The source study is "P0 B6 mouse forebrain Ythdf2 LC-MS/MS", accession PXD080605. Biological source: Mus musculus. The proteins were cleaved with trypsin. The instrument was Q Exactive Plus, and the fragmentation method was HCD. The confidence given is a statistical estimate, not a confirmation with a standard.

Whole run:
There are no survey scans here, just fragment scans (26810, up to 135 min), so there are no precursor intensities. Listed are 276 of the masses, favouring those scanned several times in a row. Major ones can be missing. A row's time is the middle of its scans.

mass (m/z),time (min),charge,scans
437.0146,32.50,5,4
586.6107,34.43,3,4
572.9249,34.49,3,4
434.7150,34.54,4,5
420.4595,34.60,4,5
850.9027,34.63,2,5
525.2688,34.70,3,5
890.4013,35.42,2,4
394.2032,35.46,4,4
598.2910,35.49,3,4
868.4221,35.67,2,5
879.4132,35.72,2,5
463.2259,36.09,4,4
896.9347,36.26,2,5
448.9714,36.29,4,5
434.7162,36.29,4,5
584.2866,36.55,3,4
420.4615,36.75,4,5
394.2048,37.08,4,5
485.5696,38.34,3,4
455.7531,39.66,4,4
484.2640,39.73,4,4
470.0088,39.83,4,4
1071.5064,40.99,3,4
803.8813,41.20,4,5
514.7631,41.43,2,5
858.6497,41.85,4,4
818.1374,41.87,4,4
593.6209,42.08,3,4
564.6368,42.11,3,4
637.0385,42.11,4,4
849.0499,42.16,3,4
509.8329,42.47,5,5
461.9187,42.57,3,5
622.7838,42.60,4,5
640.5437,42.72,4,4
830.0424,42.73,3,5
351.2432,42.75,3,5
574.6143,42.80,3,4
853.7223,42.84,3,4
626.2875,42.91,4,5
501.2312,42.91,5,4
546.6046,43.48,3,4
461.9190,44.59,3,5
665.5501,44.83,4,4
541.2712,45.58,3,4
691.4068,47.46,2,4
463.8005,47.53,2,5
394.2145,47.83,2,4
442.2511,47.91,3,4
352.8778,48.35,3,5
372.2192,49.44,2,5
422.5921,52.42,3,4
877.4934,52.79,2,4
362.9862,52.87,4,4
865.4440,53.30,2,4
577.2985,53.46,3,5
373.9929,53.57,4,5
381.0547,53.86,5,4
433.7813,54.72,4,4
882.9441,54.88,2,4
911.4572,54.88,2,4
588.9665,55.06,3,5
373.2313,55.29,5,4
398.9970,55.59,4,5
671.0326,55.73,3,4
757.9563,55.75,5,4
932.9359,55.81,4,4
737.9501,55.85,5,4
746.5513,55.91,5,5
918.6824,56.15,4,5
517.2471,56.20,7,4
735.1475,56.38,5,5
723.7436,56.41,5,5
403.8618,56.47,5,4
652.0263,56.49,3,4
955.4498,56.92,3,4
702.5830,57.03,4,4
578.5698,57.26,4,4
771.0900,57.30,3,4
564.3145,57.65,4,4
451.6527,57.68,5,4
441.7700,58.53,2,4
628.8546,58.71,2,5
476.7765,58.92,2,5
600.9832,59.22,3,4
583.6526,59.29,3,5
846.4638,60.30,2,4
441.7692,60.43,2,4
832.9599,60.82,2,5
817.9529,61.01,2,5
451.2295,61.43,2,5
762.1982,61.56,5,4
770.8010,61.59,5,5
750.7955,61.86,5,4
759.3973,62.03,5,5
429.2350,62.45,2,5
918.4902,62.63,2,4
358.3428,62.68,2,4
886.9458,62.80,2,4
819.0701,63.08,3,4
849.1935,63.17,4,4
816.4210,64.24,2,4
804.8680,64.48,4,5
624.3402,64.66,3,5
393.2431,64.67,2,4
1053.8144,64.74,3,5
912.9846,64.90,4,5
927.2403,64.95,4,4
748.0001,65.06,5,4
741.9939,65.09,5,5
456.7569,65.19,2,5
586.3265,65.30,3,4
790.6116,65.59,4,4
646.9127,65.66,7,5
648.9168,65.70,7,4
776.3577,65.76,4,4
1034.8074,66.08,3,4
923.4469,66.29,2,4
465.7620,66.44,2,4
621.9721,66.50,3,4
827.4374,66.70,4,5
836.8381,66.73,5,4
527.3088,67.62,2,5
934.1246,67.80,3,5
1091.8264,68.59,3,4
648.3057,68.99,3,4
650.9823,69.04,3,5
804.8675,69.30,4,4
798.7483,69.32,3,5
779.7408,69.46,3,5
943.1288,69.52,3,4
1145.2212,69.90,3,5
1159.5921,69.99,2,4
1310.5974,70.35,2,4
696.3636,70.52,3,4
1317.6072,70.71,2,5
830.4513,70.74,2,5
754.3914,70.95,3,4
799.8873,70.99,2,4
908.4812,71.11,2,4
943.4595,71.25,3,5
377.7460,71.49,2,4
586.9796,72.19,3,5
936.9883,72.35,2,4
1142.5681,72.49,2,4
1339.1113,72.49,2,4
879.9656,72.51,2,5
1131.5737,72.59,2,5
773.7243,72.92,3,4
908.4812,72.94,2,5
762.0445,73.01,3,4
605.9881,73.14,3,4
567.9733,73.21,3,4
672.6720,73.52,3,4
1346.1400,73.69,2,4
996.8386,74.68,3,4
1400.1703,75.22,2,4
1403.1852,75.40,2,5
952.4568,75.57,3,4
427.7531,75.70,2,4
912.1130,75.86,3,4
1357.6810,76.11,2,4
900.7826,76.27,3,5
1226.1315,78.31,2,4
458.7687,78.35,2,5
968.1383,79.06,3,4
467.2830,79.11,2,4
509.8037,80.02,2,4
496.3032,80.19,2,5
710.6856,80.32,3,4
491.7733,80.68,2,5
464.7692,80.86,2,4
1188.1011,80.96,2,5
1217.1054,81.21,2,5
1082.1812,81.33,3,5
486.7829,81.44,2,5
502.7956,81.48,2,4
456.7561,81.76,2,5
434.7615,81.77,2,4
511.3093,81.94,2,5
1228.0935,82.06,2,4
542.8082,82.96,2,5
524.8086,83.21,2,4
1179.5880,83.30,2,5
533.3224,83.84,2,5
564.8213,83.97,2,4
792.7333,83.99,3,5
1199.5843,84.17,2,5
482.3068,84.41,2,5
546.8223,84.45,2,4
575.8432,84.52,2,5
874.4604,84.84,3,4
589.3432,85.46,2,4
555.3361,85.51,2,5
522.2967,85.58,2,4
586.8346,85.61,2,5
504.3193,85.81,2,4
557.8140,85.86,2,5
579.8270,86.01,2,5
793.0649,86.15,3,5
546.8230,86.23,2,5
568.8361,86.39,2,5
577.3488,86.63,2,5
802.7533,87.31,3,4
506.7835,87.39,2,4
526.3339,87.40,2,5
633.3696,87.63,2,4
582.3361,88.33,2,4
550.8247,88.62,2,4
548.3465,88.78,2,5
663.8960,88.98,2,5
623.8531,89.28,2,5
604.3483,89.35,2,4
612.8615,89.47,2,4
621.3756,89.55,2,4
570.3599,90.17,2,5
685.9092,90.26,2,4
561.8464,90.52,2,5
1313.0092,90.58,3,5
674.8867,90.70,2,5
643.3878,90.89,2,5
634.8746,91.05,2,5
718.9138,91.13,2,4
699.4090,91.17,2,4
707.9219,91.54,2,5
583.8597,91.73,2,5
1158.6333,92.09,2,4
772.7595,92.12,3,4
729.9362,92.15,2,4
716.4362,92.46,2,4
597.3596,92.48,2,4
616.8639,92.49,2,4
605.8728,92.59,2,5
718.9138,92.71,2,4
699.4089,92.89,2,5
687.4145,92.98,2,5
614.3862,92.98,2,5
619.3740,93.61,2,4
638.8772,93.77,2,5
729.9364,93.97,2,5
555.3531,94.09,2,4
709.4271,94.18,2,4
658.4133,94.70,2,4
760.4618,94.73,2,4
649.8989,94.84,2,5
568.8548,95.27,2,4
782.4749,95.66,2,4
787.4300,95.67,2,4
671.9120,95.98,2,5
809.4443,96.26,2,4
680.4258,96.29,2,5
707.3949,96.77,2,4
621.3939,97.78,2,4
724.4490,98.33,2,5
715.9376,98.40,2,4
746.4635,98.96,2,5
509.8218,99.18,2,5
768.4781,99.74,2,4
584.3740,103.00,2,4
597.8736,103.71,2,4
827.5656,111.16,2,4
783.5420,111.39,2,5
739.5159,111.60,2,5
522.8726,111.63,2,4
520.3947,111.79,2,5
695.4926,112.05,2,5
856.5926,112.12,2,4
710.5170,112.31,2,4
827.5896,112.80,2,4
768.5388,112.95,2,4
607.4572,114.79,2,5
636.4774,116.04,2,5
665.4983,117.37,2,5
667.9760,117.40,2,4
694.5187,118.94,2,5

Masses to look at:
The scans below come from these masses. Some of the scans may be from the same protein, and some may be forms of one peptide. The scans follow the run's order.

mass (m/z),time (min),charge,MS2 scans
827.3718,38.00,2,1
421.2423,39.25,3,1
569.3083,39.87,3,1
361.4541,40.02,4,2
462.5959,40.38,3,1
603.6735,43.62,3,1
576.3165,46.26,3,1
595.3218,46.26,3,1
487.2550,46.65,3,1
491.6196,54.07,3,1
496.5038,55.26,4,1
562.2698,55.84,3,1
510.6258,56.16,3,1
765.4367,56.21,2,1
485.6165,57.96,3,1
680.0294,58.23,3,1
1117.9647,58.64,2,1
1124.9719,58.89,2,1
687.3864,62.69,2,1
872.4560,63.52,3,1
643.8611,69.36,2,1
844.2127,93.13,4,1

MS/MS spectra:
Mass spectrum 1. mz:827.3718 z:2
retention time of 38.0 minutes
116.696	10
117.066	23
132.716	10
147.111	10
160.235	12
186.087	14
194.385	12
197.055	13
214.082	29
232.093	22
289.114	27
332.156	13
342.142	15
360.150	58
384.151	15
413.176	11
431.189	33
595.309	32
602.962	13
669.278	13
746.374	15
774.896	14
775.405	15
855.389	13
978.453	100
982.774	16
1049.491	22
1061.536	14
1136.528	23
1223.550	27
Putative peptide: (+57.02)-SSGAASSAPGGGDGVEYK
Confidence: moderate
Source protein: RNA-binding protein 15 (Rbm15, Q0VBL3), if the peptide is right
Annotated peaks:
* 978.453 = y10+
* 360.150 = b4+
* 431.189 = b5+
* 595.309 = y5+
* 214.082 = b2-H2O+
* 289.114 = b3+
* 1223.550 = y13+
* 117.066 = a1+
* 1136.528 = y12+
* 1049.491 = y11+
* 232.093 = b2+
* 384.151 = int(PGGGD)
* 342.142 = b4-H2O+
* 332.156 = a4+
* 413.176 = b5-H2O+
* 147.111 = y1+

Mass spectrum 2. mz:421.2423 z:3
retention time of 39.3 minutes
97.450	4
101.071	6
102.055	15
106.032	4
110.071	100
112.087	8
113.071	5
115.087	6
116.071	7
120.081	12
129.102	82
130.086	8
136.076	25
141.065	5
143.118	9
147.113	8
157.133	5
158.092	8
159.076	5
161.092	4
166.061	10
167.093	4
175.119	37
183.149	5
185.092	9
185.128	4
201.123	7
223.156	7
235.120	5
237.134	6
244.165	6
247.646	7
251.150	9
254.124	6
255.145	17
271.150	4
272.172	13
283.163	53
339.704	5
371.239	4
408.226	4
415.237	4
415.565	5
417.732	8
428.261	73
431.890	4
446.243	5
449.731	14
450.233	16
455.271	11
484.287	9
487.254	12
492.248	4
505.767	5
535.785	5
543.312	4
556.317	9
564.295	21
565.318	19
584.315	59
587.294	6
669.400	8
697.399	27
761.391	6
Putative peptide: NRLAEIHGVPR
Confidence: very strong
Source protein: Dihydropyrimidinase-related protein 4 (Dpysl4, O35098)
Annotated peaks:
* 110.071 = immonium H
* 428.261 = y4+
* 584.315 = b5+
* 283.163 = y5++
* 175.119 = y1+
* 697.399 = b6+
* 565.318 = y5+
* 255.145 = y2-NH3+
* 102.055 = immonium E
* 272.172 = y2+
* 455.271 = b4+
* 251.150 = int(IH)
* 556.317 = a5+
* 669.400 = a6+
* 158.092 = y1-NH3+
* 417.732 = b7++
* 112.087 = immonium R-NH3
* 223.156 = int(IH-CO)
* 254.124 = b2-NH3+
* 339.704 = y6++
* 415.565 = prec-NH3+++
* 157.133 = int(LA-CO)
* 535.785 = b10-NH3++
* 446.243 = b8++
* 371.239 = y3+
* 185.128 = int(LA)
* 415.237 = prec-H2O+++
* 271.150 = b2+

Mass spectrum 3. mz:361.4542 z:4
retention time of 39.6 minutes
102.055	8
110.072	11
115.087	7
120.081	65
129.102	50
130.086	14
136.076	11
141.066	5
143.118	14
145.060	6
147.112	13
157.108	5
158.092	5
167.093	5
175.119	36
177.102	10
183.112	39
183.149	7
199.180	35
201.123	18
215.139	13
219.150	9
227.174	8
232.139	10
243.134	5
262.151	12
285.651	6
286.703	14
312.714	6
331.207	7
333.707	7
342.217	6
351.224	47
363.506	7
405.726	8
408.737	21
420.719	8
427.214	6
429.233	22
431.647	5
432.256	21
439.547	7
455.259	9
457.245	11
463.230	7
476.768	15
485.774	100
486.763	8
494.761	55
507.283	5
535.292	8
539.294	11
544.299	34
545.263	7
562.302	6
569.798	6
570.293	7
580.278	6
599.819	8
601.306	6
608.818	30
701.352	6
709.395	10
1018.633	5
Putative peptide: LIEVD(+57.02)DERKLR
Confidence: moderate
Source protein: Small ribosomal subunit protein eS6 (Rps6, P62754), if the peptide is right
Annotated peaks:
* 494.761 = y7++
* 351.224 = y5++
* 175.119 = y1+
* 199.180 = a2+
* 544.299 = y8++
* 608.818 = y9++
* 408.737 = y6++
* 286.703 = y4++
* 102.055 = immonium E
* 227.174 = b2+
* 599.819 = y9-H2O++
* 535.292 = y8-H2O++
* 342.217 = y5-H2O++
* 158.092 = y1-NH3+
* 157.108 = y1-H2O+

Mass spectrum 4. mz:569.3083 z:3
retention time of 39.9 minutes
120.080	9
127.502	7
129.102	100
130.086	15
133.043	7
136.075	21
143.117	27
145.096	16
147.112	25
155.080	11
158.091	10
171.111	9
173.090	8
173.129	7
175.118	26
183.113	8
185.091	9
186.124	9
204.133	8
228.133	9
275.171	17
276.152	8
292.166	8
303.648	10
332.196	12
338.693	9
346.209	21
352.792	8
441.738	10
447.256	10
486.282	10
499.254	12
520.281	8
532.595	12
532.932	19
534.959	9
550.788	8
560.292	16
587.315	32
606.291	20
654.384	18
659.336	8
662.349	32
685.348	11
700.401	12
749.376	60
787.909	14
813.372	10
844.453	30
Putative peptide: KGNVSTISGLSSQTAGAK
Confidence: very strong
Source protein: Neurobeachin (Nbea, Q9EPN1)
Annotated peaks:
* 129.102 = y1-H2O+
* 749.376 = y8+
* 662.349 = y7+
* 587.315 = b6+
* 844.453 = b9+
* 147.112 = y1+
* 346.209 = y4+
* 275.171 = y3+
* 130.086 = y1-NH3+
* 700.401 = b7+
* 447.256 = y5+
* 186.124 = b2+

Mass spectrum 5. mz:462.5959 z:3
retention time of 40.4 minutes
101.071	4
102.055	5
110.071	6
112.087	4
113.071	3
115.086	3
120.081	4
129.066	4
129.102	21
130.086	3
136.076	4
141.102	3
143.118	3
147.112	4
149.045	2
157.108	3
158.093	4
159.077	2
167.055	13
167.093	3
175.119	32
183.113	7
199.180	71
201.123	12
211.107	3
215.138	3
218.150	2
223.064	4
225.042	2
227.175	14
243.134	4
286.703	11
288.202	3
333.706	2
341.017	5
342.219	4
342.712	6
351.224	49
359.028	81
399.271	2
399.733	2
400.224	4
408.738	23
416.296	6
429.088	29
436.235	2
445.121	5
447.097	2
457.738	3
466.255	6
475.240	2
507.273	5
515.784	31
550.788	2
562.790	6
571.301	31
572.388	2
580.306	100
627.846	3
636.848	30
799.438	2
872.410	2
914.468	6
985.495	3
Putative peptide: LIEVDDERKLR
Confidence: very strong
Source protein: Small ribosomal subunit protein eS6 (Rps6, P62754)
Annotated peaks:
* 580.306 = y9++
* 199.180 = a2+
* 351.224 = y5++
* 175.119 = y1+
* 571.301 = y9-H2O++
* 515.784 = y8++
* 636.848 = y10++
* 408.738 = y6++
* 227.175 = b2+
* 286.703 = y4++
* 466.255 = y7++
* 416.296 = y3+
* 914.468 = y7-NH3+
* 342.712 = y5-NH3++
* 507.273 = y8-NH3++
* 102.055 = immonium E
* 342.219 = y5-H2O++
* 400.224 = y6-NH3++
* 158.093 = y1-NH3+
* 243.134 = int(IE)
* 112.087 = immonium R-NH3
* 157.108 = y1-H2O+
* 627.846 = y10-H2O++
* 288.202 = y2+
* 457.738 = y7-NH3++
* 215.138 = int(IE-CO)
* 799.438 = y6-NH3+
* 399.733 = y6-H2O++
* 399.271 = y3-NH3+

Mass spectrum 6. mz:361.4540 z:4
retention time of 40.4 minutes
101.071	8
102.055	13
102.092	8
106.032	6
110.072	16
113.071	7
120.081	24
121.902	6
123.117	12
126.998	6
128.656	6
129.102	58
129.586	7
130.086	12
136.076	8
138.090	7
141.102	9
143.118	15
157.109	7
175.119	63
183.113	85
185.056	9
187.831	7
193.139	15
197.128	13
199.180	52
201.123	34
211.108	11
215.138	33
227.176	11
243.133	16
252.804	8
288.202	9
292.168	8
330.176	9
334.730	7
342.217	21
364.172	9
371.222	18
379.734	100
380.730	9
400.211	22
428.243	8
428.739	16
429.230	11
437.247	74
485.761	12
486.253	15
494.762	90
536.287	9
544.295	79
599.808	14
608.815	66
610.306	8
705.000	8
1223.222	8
Against scan 5, this peptide measures about 57.02 Da heavier. The peaks in common include that scan's b2+, y1+ and y2+. Shifted by that mass, divided by the ion's charge: that scan's y5++ to 379.734, y6++ to 437.247, y7++ to 494.762, y8++ to 544.295, y9++ to 608.815.
Putative peptide: LIEVDDE(+57.02)RKLR
Confidence: weak
Alternative assignments: LIEVDDERK(+57.02)LR, very weak
The peaks do not settle the modification site.
Source protein: Small ribosomal subunit protein eS6 (Rps6, P62754), if the peptide is right
Annotated peaks (first sequence):
* 379.734 = y5++
* 494.762 = y7++
* 544.295 = y8++
* 437.247 = y6++
* 608.815 = y9++
* 175.119 = y1+
* 199.180 = a2+
* 215.138 = int(IE-CO)
* 371.222 = y5-NH3++
* 428.739 = y6-NH3++
* 243.133 = int(IE)
* 599.808 = y9-H2O++
* 102.055 = immonium E
* 485.761 = y7-H2O++
* 227.176 = b2+
* 330.176 = y7+++
* 288.202 = y2+
* 428.243 = y6-H2O++
* 157.109 = y1-H2O+

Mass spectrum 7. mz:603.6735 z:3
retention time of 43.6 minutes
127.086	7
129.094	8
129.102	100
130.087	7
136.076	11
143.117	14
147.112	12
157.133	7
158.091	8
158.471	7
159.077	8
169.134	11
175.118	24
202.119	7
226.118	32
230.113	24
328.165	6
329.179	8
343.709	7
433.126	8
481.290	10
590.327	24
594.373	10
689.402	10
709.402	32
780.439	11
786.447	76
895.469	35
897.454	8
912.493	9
Putative peptide: (+57.02)-RAPVIDADKPVSSQLR
Confidence: moderate
Source protein: Cytoplasmic dynein 1 heavy chain 1 (Dync1h1, Q9JHU4), if the peptide is right
Annotated peaks:
* 786.447 = y7+
* 895.469 = b8+
* 709.402 = b6+
* 175.118 = y1+
* 590.327 = y5+
* 780.439 = b7+
* 481.290 = b4+
* 689.402 = y6+
* 594.373 = b5+
* 158.091 = y1-NH3+

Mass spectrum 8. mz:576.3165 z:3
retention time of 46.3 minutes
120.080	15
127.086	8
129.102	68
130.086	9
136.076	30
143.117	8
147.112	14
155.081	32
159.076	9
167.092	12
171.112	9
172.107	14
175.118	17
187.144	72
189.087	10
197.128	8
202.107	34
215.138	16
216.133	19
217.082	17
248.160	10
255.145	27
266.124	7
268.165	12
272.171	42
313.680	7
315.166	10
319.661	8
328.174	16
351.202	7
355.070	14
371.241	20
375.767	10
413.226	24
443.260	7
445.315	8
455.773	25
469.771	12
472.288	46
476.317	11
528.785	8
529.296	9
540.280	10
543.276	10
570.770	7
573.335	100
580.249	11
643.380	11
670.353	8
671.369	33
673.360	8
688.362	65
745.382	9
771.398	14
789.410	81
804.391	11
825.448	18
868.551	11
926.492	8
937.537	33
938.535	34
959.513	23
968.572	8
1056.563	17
Putative peptide: KGEKDIPGLTDTTVPR
Confidence: very strong
Source protein: Small ribosomal subunit protein eS6 (Rps6, P62754)
Annotated peaks:
* 573.335 = y5+
* 789.410 = y7+
* 187.144 = int(LT-CO)
* 688.362 = y6+
* 472.288 = y4+
* 272.171 = y2+
* 938.535 = b9+
* 671.369 = b6+
* 155.081 = int(PG)
* 255.145 = y2-NH3+
* 413.226 = b8++
* 959.513 = y9+
* 371.241 = y3+
* 825.448 = b8+
* 217.082 = int(TD)
* 175.118 = y1+
* 1056.563 = y10+
* 215.138 = int(LT)
* 469.771 = b9++
* 268.165 = int(IPG)
* 643.380 = a6+
* 189.087 = int(TD-CO)
* 540.280 = b5-H2O+
* 315.166 = b3+
* 171.112 = int(GL)
* 127.086 = int(PG-CO)
* 197.128 = int(VP)
* 670.353 = y6-H2O+
* 143.117 = int(GL-CO)
* 528.785 = y10++
* 443.260 = b4+

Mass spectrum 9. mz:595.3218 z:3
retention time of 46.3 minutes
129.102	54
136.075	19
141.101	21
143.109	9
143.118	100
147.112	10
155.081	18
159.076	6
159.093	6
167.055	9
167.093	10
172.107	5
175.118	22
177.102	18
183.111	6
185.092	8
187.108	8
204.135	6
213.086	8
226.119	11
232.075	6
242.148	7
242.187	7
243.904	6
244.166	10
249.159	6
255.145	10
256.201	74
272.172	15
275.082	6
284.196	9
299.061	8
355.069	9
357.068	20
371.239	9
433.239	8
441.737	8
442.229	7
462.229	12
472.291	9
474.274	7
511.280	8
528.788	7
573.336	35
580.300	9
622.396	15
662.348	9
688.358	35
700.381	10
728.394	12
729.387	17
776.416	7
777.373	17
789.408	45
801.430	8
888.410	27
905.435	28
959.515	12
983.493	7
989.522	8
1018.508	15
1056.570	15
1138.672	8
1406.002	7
Putative peptide: KGE(+57.02)KDIPGLTDTTVPR
Confidence: very weak
Alternative assignments: KGEKD(+57.02)IPGLTDTTVPR, very weak; KGEK(+57.02)DIPGLTDTTVPR, very weak; (+57.02)-KGEKDIPGLTDTTVPR, very weak
The peaks do not settle the modification site.
Source protein: Small ribosomal subunit protein eS6 (Rps6, P62754), if the peptide is right
Annotated peaks (first sequence):
* 789.408 = y7+
* 573.336 = y5+
* 688.358 = y6+
* 175.118 = y1+
* 272.172 = y2+
* 1056.570 = y10+
* 728.394 = b6+
* 959.515 = y9+
* 255.145 = y2-NH3+
* 472.291 = y4+
* 371.239 = y3+
* 441.737 = b8++
* 528.788 = y10++

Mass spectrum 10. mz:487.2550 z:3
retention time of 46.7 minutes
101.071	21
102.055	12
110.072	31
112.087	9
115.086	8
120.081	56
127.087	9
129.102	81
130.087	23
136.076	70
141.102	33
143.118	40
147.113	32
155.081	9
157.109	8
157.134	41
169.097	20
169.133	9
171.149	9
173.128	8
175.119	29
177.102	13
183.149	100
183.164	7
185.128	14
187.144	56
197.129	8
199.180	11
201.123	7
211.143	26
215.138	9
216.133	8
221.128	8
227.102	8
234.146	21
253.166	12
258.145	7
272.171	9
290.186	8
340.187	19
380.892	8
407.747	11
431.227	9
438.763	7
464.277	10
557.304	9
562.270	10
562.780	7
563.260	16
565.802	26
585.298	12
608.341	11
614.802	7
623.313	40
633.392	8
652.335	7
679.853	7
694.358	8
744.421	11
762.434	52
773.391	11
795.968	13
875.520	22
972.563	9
Putative peptide: TLDNSDLQRLER
Confidence: strong
Source protein: Arf-GAP with GTPase, ANK repeat and PH domain-containing protein 1 (Agap1, E9Q3K3)
Annotated peaks:
* 187.144 = a2+
* 623.313 = y10++
* 175.119 = y1+
* 565.802 = y9++
* 101.071 = immonium Q
* 102.055 = immonium E
* 407.747 = y6++
* 112.087 = immonium R-NH3
* 215.138 = b2+
* 197.129 = b2-H2O+
* 157.109 = y1-H2O+
* 614.802 = y10-NH3++
* 679.853 = y11++

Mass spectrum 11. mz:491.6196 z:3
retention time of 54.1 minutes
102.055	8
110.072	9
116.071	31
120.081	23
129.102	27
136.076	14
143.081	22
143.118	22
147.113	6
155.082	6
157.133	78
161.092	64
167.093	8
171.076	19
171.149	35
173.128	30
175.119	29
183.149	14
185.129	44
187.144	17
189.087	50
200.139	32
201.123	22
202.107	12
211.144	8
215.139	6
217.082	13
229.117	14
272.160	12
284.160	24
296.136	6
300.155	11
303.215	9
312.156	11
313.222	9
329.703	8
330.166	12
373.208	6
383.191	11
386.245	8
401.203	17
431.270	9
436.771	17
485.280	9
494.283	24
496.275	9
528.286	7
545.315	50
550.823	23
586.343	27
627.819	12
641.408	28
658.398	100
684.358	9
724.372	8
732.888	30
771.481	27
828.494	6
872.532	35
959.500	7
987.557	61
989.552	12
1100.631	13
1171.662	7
Putative peptide: TSIAIDTIINQKR
Confidence: very strong
Source protein: ATP synthase F(1) complex subunit alpha, mitochondrial (Atp5f1a, Q03265)
Annotated peaks:
* 658.398 = y5+
* 157.133 = int(IA-CO)
* 161.092 = a2+
* 987.557 = y8+
* 545.315 = y4+
* 189.087 = b2+
* 185.129 = int(IA)
* 872.532 = y7+
* 173.128 = int(SI-CO)
* 175.119 = y1+
* 586.343 = y10++
* 771.481 = y6+
* 284.160 = b3-H2O+
* 494.283 = y8++
* 550.823 = y9++
* 201.123 = int(SI)
* 171.076 = b2-H2O+
* 436.771 = y7++
* 401.203 = int(AIDT)
* 187.144 = int(TI-CO)
* 229.117 = int(ID)
* 217.082 = int(DT)
* 1100.631 = y9+
* 272.160 = int(SIA)
* 330.166 = int(IDT)
* 300.155 = int(AID)
* 312.156 = int(IDT-H2O)
* 684.358 = b7-H2O+
* 303.215 = y2+
* 485.280 = y8-H2O++
* 431.270 = y3+
* 329.703 = y5++
* 386.245 = y6++
* 528.286 = y4-NH3+
* 373.208 = b4+
* 215.139 = int(TI)

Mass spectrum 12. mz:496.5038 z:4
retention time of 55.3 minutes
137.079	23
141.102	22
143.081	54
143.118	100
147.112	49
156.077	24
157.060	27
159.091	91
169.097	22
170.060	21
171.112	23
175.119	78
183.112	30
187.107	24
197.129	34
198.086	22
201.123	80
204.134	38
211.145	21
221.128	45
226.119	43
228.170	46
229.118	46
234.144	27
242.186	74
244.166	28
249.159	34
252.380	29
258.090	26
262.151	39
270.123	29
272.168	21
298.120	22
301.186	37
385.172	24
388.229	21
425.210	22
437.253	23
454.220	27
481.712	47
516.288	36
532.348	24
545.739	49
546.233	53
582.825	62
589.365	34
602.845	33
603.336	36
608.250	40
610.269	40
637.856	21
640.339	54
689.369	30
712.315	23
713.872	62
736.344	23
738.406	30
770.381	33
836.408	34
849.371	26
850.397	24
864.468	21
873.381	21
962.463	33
Putative peptide: AAVEWFDGKDFQGSK(+57.02)LK
Confidence: very weak
Alternative assignments: AAVEWFDGKD(+57.02)FQGSKLK, very weak
The peaks do not settle the modification site.
Source protein: RNA-binding protein EWS (Ewsr1, Q61545), if the peptide is right
Annotated peaks (first sequence):
* 159.091 = immonium W
* 242.186 = y2-H2O+
* 582.825 = y10++
* 713.872 = y12++
* 640.339 = y11++
* 143.081 = b2+
* 147.112 = y1+
* 589.365 = y5+
* 197.129 = y5+++
* 532.348 = y4+

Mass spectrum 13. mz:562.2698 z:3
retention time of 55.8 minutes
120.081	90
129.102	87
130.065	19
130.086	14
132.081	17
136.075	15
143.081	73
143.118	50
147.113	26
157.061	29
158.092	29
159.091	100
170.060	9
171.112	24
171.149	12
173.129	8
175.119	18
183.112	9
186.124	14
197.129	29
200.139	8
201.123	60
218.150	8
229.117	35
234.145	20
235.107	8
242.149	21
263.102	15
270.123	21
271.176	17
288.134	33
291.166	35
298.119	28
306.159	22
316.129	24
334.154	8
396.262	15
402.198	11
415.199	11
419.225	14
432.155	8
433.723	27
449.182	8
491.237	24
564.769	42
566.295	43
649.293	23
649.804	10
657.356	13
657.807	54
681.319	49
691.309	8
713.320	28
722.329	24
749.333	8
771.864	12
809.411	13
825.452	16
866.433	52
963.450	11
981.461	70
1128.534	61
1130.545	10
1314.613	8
Putative peptide: AAVEWFDGKDFQGSK
Confidence: very strong
Source protein: RNA-binding protein EWS (Ewsr1, Q61545)
Annotated peaks:
* 159.091 = immonium W
* 120.081 = immonium F
* 129.102 = y1-H2O+
* 143.081 = b2+
* 981.461 = y9+
* 1128.534 = y10+
* 201.123 = int(VE-CO)
* 657.807 = y11++
* 866.433 = y8+
* 143.118 = int(AV-CO)
* 681.319 = y6+
* 566.295 = y5+
* 564.769 = y10++
* 291.166 = y3+
* 229.117 = int(VE)
* 288.134 = int(EW-CO)
* 713.320 = y12-H2O++
* 298.119 = int(EW-H2O)
* 433.723 = y8++
* 147.113 = y1+
* 722.329 = y12++
* 316.129 = int(EW)
* 491.237 = y9++
* 171.112 = int(AV)
* 649.293 = y11-NH3++
* 306.159 = int(WF-CO)
* 242.149 = b3+
* 234.145 = y2+
* 263.102 = int(FD)
* 419.225 = y4+
* 130.086 = y1-NH3+
* 186.124 = int(GK)
* 809.411 = y7+
* 771.864 = y13++
* 402.198 = y4-NH3+
* 963.450 = y9-H2O+
* 415.199 = int(VEW)
* 235.107 = int(FD-CO)
* 449.182 = int(WFD)
* 1314.613 = y11+
* 334.154 = int(WF)

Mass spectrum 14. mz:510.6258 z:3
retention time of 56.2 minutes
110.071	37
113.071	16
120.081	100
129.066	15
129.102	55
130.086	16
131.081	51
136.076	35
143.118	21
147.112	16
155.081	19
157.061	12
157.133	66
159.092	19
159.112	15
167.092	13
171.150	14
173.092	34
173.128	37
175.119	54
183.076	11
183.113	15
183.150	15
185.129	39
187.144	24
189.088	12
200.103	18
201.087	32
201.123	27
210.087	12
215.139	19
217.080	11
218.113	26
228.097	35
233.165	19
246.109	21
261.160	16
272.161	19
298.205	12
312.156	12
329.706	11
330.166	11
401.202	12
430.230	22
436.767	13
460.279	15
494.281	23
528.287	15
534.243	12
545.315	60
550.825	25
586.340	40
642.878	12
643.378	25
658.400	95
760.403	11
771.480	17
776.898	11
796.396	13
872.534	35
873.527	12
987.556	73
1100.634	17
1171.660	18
Against scan 11, the neutral mass is about 57.02 Da heavier. The peaks in common include scan 11's y6+, y7+, y7++, y8+, y8++, y9+, y9++ and y10++. Moved by the same mass: that scan's b2+ to 246.109, b4+ to 430.230.
Putative peptide: (+57.02)-TSIAIDTIINQKR
Confidence: moderate
Source protein: ATP synthase F(1) complex subunit alpha, mitochondrial (Atp5f1a, Q03265), if the peptide is right
Annotated peaks:
* 658.400 = y5+
* 987.556 = y8+
* 157.133 = int(IA-CO)
* 545.315 = y4+
* 175.119 = y1+
* 131.081 = a1+
* 586.340 = y10++
* 185.129 = int(IA)
* 173.128 = int(SI-CO)
* 228.097 = b2-H2O+
* 872.534 = y7+
* 201.123 = int(SI)
* 218.113 = a2+
* 550.825 = y9++
* 187.144 = int(TI-CO)
* 494.281 = y8++
* 430.230 = b4+
* 246.109 = b2+
* 272.161 = int(SIA)
* 215.139 = int(TI)
* 1171.660 = y10+
* 771.480 = y6+
* 1100.634 = y9+
* 183.113 = int(SI-H2O)
* 528.287 = y4-NH3+
* 436.767 = y7++
* 189.088 = int(DT-CO)
* 401.202 = int(AIDT)
* 642.878 = y11++
* 312.156 = int(IDT-H2O)
* 330.166 = int(IDT)
* 329.706 = y5++
* 217.080 = int(DT)

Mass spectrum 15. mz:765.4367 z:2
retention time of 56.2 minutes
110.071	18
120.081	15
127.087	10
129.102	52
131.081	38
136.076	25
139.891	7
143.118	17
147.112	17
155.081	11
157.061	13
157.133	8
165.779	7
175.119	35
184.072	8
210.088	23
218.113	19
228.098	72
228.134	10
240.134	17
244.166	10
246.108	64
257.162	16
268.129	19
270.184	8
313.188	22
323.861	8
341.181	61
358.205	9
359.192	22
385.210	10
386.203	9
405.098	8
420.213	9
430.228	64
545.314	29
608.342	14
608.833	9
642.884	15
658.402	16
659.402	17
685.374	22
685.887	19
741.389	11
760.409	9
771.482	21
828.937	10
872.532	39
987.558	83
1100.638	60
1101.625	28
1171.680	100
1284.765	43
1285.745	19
Against scan 11, this peptide measures about 57.02 Da heavier. Recurring here: scan 11's y1+, y4+, y5+, y6+, y7+, y8+ and y9+. Shifted by that mass: scan 11's b2+ to 246.108, b4+ to 430.228.
Putative peptide: (+57.02)-TSIAIDTIINQKR
Confidence: moderate
Source protein: ATP synthase F(1) complex subunit alpha, mitochondrial (Atp5f1a, Q03265), if the peptide is right
Annotated peaks:
* 1171.680 = y10+
* 987.558 = y8+
* 228.098 = b2-H2O+
* 246.108 = b2+
* 430.228 = b4+
* 341.181 = b3-H2O+
* 1100.638 = y9+
* 1284.765 = y11+
* 872.532 = y7+
* 131.081 = a1+
* 175.119 = y1+
* 545.314 = y4+
* 359.192 = b3+
* 771.482 = y6+
* 218.113 = a2+
* 257.162 = int(QK)
* 658.402 = y5+
* 642.884 = y11++
* 228.134 = int(IN)

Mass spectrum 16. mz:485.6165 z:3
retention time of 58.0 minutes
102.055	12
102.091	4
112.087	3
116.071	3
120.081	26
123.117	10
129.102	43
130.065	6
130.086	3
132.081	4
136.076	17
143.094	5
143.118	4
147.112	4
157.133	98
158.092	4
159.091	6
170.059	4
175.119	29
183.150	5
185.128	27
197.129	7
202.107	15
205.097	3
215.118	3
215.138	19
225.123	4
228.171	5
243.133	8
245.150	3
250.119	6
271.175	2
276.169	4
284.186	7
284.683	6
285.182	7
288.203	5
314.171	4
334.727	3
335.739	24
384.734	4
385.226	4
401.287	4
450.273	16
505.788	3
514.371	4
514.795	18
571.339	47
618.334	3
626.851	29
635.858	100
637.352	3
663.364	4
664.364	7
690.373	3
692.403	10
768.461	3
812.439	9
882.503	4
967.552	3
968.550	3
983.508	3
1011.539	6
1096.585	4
Putative peptide: ALELENDRLLLR
Confidence: very strong
Source protein: Lamin-B2 (Lmnb2, P21619)
Annotated peaks:
* 635.858 = y10++
* 157.133 = a2+
* 571.339 = y9++
* 175.119 = y1+
* 626.851 = y10-H2O++
* 185.128 = b2+
* 335.739 = y5++
* 215.138 = int(LE-CO)
* 514.795 = y8++
* 450.273 = y7++
* 102.055 = immonium E
* 692.403 = y11++
* 243.133 = int(LE)
* 288.203 = y2+
* 401.287 = y3+
* 514.371 = y4+
* 158.092 = y1-NH3+
* 314.171 = b3+
* 225.123 = int(LE-H2O)
* 112.087 = immonium R-NH3
* 505.788 = y8-H2O++
* 271.175 = y2-NH3+

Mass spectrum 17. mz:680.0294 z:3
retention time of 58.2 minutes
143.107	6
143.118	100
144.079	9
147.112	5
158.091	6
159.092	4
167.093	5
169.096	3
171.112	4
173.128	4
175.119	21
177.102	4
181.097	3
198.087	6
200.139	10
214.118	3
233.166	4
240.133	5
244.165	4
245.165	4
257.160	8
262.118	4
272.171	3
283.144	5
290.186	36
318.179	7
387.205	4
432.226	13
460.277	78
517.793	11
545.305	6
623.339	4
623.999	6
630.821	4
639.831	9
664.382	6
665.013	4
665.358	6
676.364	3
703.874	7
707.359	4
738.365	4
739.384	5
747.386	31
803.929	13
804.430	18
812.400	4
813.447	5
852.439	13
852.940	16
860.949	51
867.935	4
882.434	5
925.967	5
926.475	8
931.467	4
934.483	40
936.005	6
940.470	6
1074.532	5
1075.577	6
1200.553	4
Putative peptide: (+57.02)-LFNLSKEDDVRQYVVR
Confidence: strong
Source protein: Small ribosomal subunit protein eS6 (Rps6, P62754)
Annotated peaks:
* 143.118 = a1+
* 460.277 = y7++
* 860.949 = y14++
* 934.483 = y15++
* 290.186 = a2+
* 747.386 = y12++
* 175.119 = y1+
* 804.430 = y13++ isotope
* 852.940 = y14-NH3++ isotope
* 432.226 = b3+
* 803.929 = y13++
* 852.439 = y14-NH3++
* 517.793 = y8++
* 639.831 = y10++
* 257.160 = y2-NH3+
* 926.475 = y15-NH3++ isotope
* 703.874 = y11++
* 318.179 = b2+
* 158.091 = y1-NH3+
* 545.305 = b4+
* 664.382 = y5+
* 925.967 = y15-NH3++
* 262.118 = int(FN)
* 171.112 = b1+
* 630.821 = y10-H2O++

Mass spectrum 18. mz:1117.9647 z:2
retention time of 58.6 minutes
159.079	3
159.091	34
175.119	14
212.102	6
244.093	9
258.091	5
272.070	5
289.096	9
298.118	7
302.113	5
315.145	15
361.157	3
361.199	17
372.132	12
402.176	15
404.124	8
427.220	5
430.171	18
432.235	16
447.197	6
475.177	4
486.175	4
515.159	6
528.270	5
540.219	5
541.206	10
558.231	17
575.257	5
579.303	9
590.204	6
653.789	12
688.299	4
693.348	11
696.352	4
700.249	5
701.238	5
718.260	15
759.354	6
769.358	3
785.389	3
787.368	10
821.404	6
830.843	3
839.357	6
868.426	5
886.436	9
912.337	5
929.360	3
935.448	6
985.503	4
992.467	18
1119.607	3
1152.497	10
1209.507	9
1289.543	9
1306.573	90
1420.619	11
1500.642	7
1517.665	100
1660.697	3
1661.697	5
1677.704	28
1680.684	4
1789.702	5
Putative peptide: AGDWQC(+57.02)PNPGC(+57.02)GNQNFAWR
Confidence: very strong
Source protein: RNA-binding protein EWS (Ewsr1, Q61545)
Annotated peaks:
* 1517.665 = y13+
* 1306.573 = y11+
* 159.091 = immonium W
* 1677.704 = y14+
* 992.467 = y8+
* 430.171 = b4+
* 361.199 = y2+
* 558.231 = b5+
* 432.235 = y3+
* 315.145 = int(WQ)
* 402.176 = a4+
* 718.260 = b6+
* 175.119 = y1+
* 372.132 = int(C(+57.02)PN)
* 653.789 = y11++
* 1420.619 = y12+
* 693.348 = y5+
* 541.206 = b5-NH3+
* 1152.497 = y9+
* 289.096 = int(QC(+57.02))
* 1209.507 = y10+
* 579.303 = y4+
* 244.093 = b3+
* 1289.543 = y11-NH3+
* 1500.642 = y13-NH3+
* 212.102 = int(PN)
* 821.404 = y6+
* 839.357 = y14++
* 935.448 = y7+
* 590.204 = int(DWQC(+57.02))
* 912.337 = b8-NH3+
* 258.091 = int(C(+57.02)P)
* 540.219 = b5-H2O+
* 701.238 = b6-NH3+
* 302.113 = int(DW)
* 700.249 = b6-H2O+
* 475.177 = int(WQC(+57.02))
* 486.175 = int(PGC(+57.02)GN)
* 830.843 = y14-NH3++
* 929.360 = b8+

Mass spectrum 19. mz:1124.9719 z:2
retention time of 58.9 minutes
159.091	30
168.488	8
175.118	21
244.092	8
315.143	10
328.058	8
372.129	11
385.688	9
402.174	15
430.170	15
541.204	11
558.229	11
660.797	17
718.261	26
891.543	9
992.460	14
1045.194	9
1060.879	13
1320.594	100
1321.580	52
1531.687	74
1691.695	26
Putative peptide: AGDWQC(+57.02)PNPGC(+71.04)GNQNFAWR
Confidence: weak
Source protein: RNA-binding protein EWS (Ewsr1, Q61545), if the peptide is right
Annotated peaks:
* 1320.594 = y11+
* 1531.687 = y13+
* 159.091 = immonium W
* 1691.695 = y14+
* 718.261 = b6+
* 175.118 = y1+
* 660.797 = y11++
* 430.170 = b4+
* 402.174 = a4+
* 992.460 = y8+
* 541.204 = b5-NH3+
* 558.229 = b5+
* 315.143 = int(WQ)
* 244.092 = b3+

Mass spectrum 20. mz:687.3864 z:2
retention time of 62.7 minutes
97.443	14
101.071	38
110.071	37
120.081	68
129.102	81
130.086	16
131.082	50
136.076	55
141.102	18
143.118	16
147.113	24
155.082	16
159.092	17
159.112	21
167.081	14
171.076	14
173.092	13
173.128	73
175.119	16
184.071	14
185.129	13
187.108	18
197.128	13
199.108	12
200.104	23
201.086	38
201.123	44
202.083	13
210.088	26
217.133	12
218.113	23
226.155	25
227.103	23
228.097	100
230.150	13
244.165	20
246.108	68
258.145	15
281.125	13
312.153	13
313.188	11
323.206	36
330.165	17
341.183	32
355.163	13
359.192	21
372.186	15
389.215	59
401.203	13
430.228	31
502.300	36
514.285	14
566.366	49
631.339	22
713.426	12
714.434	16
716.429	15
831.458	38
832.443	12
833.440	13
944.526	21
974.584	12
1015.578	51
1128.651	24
Putative peptide: (+57.02)-TSIAIDTIINQK
Confidence: weak
Source protein: ATP synthase F(1) complex subunit alpha, mitochondrial (Atp5f1a, Q03265), if the peptide is right
Annotated peaks:
* 228.097 = b2-H2O+
* 129.102 = y1-H2O+
* 246.108 = b2+
* 389.215 = y3+
* 1015.578 = y9+
* 131.082 = a1+
* 831.458 = y7+
* 101.071 = immonium Q
* 502.300 = y4+
* 341.183 = b3-H2O+
* 430.228 = b4+
* 147.113 = y1+
* 1128.651 = y10+
* 218.113 = a2+
* 359.192 = b3+
* 330.165 = int(IDT)
* 130.086 = y1-NH3+
* 716.429 = y6+
* 258.145 = y2-NH3+
* 372.186 = y3-NH3+
* 312.153 = int(IDT-H2O)
* 401.203 = int(AIDT)

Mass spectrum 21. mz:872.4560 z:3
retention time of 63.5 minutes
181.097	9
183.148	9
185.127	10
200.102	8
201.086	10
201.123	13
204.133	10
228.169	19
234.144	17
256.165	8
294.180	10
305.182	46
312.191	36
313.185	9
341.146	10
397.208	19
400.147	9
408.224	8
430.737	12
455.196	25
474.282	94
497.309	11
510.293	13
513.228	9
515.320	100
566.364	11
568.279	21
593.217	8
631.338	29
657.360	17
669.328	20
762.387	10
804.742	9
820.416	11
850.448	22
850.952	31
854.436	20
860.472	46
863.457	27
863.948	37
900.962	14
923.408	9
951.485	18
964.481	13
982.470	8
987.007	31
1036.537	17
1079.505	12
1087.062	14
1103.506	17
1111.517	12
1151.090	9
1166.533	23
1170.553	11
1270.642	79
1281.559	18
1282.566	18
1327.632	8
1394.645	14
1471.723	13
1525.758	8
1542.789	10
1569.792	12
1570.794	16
Putative peptide: LAQQTVATGVVNIDEVDPEGRFVR at M+2
Confidence: moderate
Alternative assignments: LAQQ(+0.98)TVATGVVNIDEVDPEGRFVR at M+1, very weak
Deamidation and a 13C precursor both add about 1 Da.
Source protein: Lamin-B2 (Lmnb2, P21619)
Annotated peaks (first sequence):
* 860.472 = y7+
* 987.007 = y18++
* 951.485 = y17++
* 1036.537 = y19++
* 1087.062 = y20++
* 900.962 = y16++
* 430.737 = y7++
* 185.127 = b2+
* 1151.090 = y21++
* 313.185 = b3+

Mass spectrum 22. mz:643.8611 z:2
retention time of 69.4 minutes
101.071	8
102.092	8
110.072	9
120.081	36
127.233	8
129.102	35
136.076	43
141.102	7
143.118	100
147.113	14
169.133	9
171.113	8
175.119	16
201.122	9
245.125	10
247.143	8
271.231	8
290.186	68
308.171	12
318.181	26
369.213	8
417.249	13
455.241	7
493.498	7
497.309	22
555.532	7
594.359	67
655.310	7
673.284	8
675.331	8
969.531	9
Putative peptide: (+57.02)-IFVFEPPPGVK
Confidence: strong
Source protein: Cytoplasmic dynein 1 heavy chain 1 (Dync1h1, Q9JHU4)
Annotated peaks:
* 143.118 = a1+
* 290.186 = a2+
* 594.359 = y6+
* 120.081 = immonium F
* 129.102 = y1-H2O+
* 318.181 = b2+
* 497.309 = y5+
* 147.113 = y1+
* 417.249 = b3+
* 969.531 = y9+
* 171.113 = b1+
* 247.143 = int(FV)

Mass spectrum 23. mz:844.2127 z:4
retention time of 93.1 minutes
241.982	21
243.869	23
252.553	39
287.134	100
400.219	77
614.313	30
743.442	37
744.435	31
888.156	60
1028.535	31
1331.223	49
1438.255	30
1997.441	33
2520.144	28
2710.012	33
Putative peptide: (+57.02)-TGAIVDVPVGEELLGRVVDALGNAIDGKGPIGSK
Confidence: weak
Source protein: ATP synthase F(1) complex subunit alpha, mitochondrial (Atp5f1a, Q03265), if the peptide is right
Annotated peaks:
* 287.134 = b3+
* 400.219 = b4+
* 1331.223 = y27++
* 743.442 = y8+
* 1438.255 = y29++
* 614.313 = b6+

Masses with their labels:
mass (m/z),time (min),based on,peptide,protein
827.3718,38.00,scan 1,(+57.02)-SSGAASSAPGGGDGVEYK (uncertain),"Rbm15, if the peptide is right"
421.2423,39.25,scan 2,NRLAEIHGVPR,Dpysl4
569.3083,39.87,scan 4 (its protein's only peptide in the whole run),KGNVSTISGLSSQTAGAK,Nbea (rests on one peptide)
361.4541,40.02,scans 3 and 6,LIEVD(+57.02)DERKLR (uncertain),"Rps6, if the peptide is right"
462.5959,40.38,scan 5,LIEVDDERKLR,Rps6
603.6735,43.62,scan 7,(+57.02)-RAPVIDADKPVSSQLR (uncertain),"Dync1h1, if the peptide is right"
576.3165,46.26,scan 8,KGEKDIPGLTDTTVPR,Rps6
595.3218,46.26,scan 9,KGE(+57.02)KDIPGLTDTTVPR (only a guess),"Rps6, if the peptide is right"
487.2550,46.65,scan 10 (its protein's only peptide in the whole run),TLDNSDLQRLER,Agap1 (rests on one peptide)
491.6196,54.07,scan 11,TSIAIDTIINQKR,Atp5f1a
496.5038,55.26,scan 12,AAVEWFDGKDFQGSK(+57.02)LK (only a guess),"Ewsr1, if the peptide is right"
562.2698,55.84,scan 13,AAVEWFDGKDFQGSK,Ewsr1
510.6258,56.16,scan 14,(+57.02)-TSIAIDTIINQKR (uncertain),"Atp5f1a, if the peptide is right"
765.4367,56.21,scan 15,(+57.02)-TSIAIDTIINQKR (uncertain),"Atp5f1a, if the peptide is right"
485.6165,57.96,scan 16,ALELENDRLLLR,Lmnb2
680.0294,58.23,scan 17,(+57.02)-LFNLSKEDDVRQYVVR,Rps6
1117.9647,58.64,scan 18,AGDWQC(+57.02)PNPGC(+57.02)GNQNFAWR,Ewsr1
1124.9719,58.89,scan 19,AGDWQC(+57.02)PNPGC(+71.04)GNQNFAWR (only a guess),"Ewsr1, if the peptide is right"
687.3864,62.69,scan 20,(+57.02)-TSIAIDTIINQK (uncertain),"Atp5f1a, if the peptide is right"
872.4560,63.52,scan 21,LAQQTVATGVVNIDEVDPEGRFVR at M+2 (uncertain),Lmnb2
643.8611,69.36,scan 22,(+57.02)-IFVFEPPPGVK,Dync1h1
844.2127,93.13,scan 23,(+57.02)-TGAIVDVPVGEELLGRVVDALGNAIDGKGPIGSK (only a guess),"Atp5f1a, if the peptide is right"

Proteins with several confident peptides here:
- Scans 5, 8 and 17: 3 peptides of Small ribosomal subunit protein eS6 (Rps6, P62754). These scans cover residues 15-25, 116-131 and 144-159 of its 249 residues. Scans 3, 6 and 9 may belong here too.
- Scans 13 and 18: 2 peptides of RNA-binding protein EWS (Ewsr1, Q61545). These scans cover residues 424-438 and 518-536 of its 655 residues. Scans 12 and 19 may belong here too.
- Scans 16 and 21: 2 peptides of Lamin-B2 (Lmnb2, P21619). These scans cover residues 44-55 and 440-463 of its 596 residues.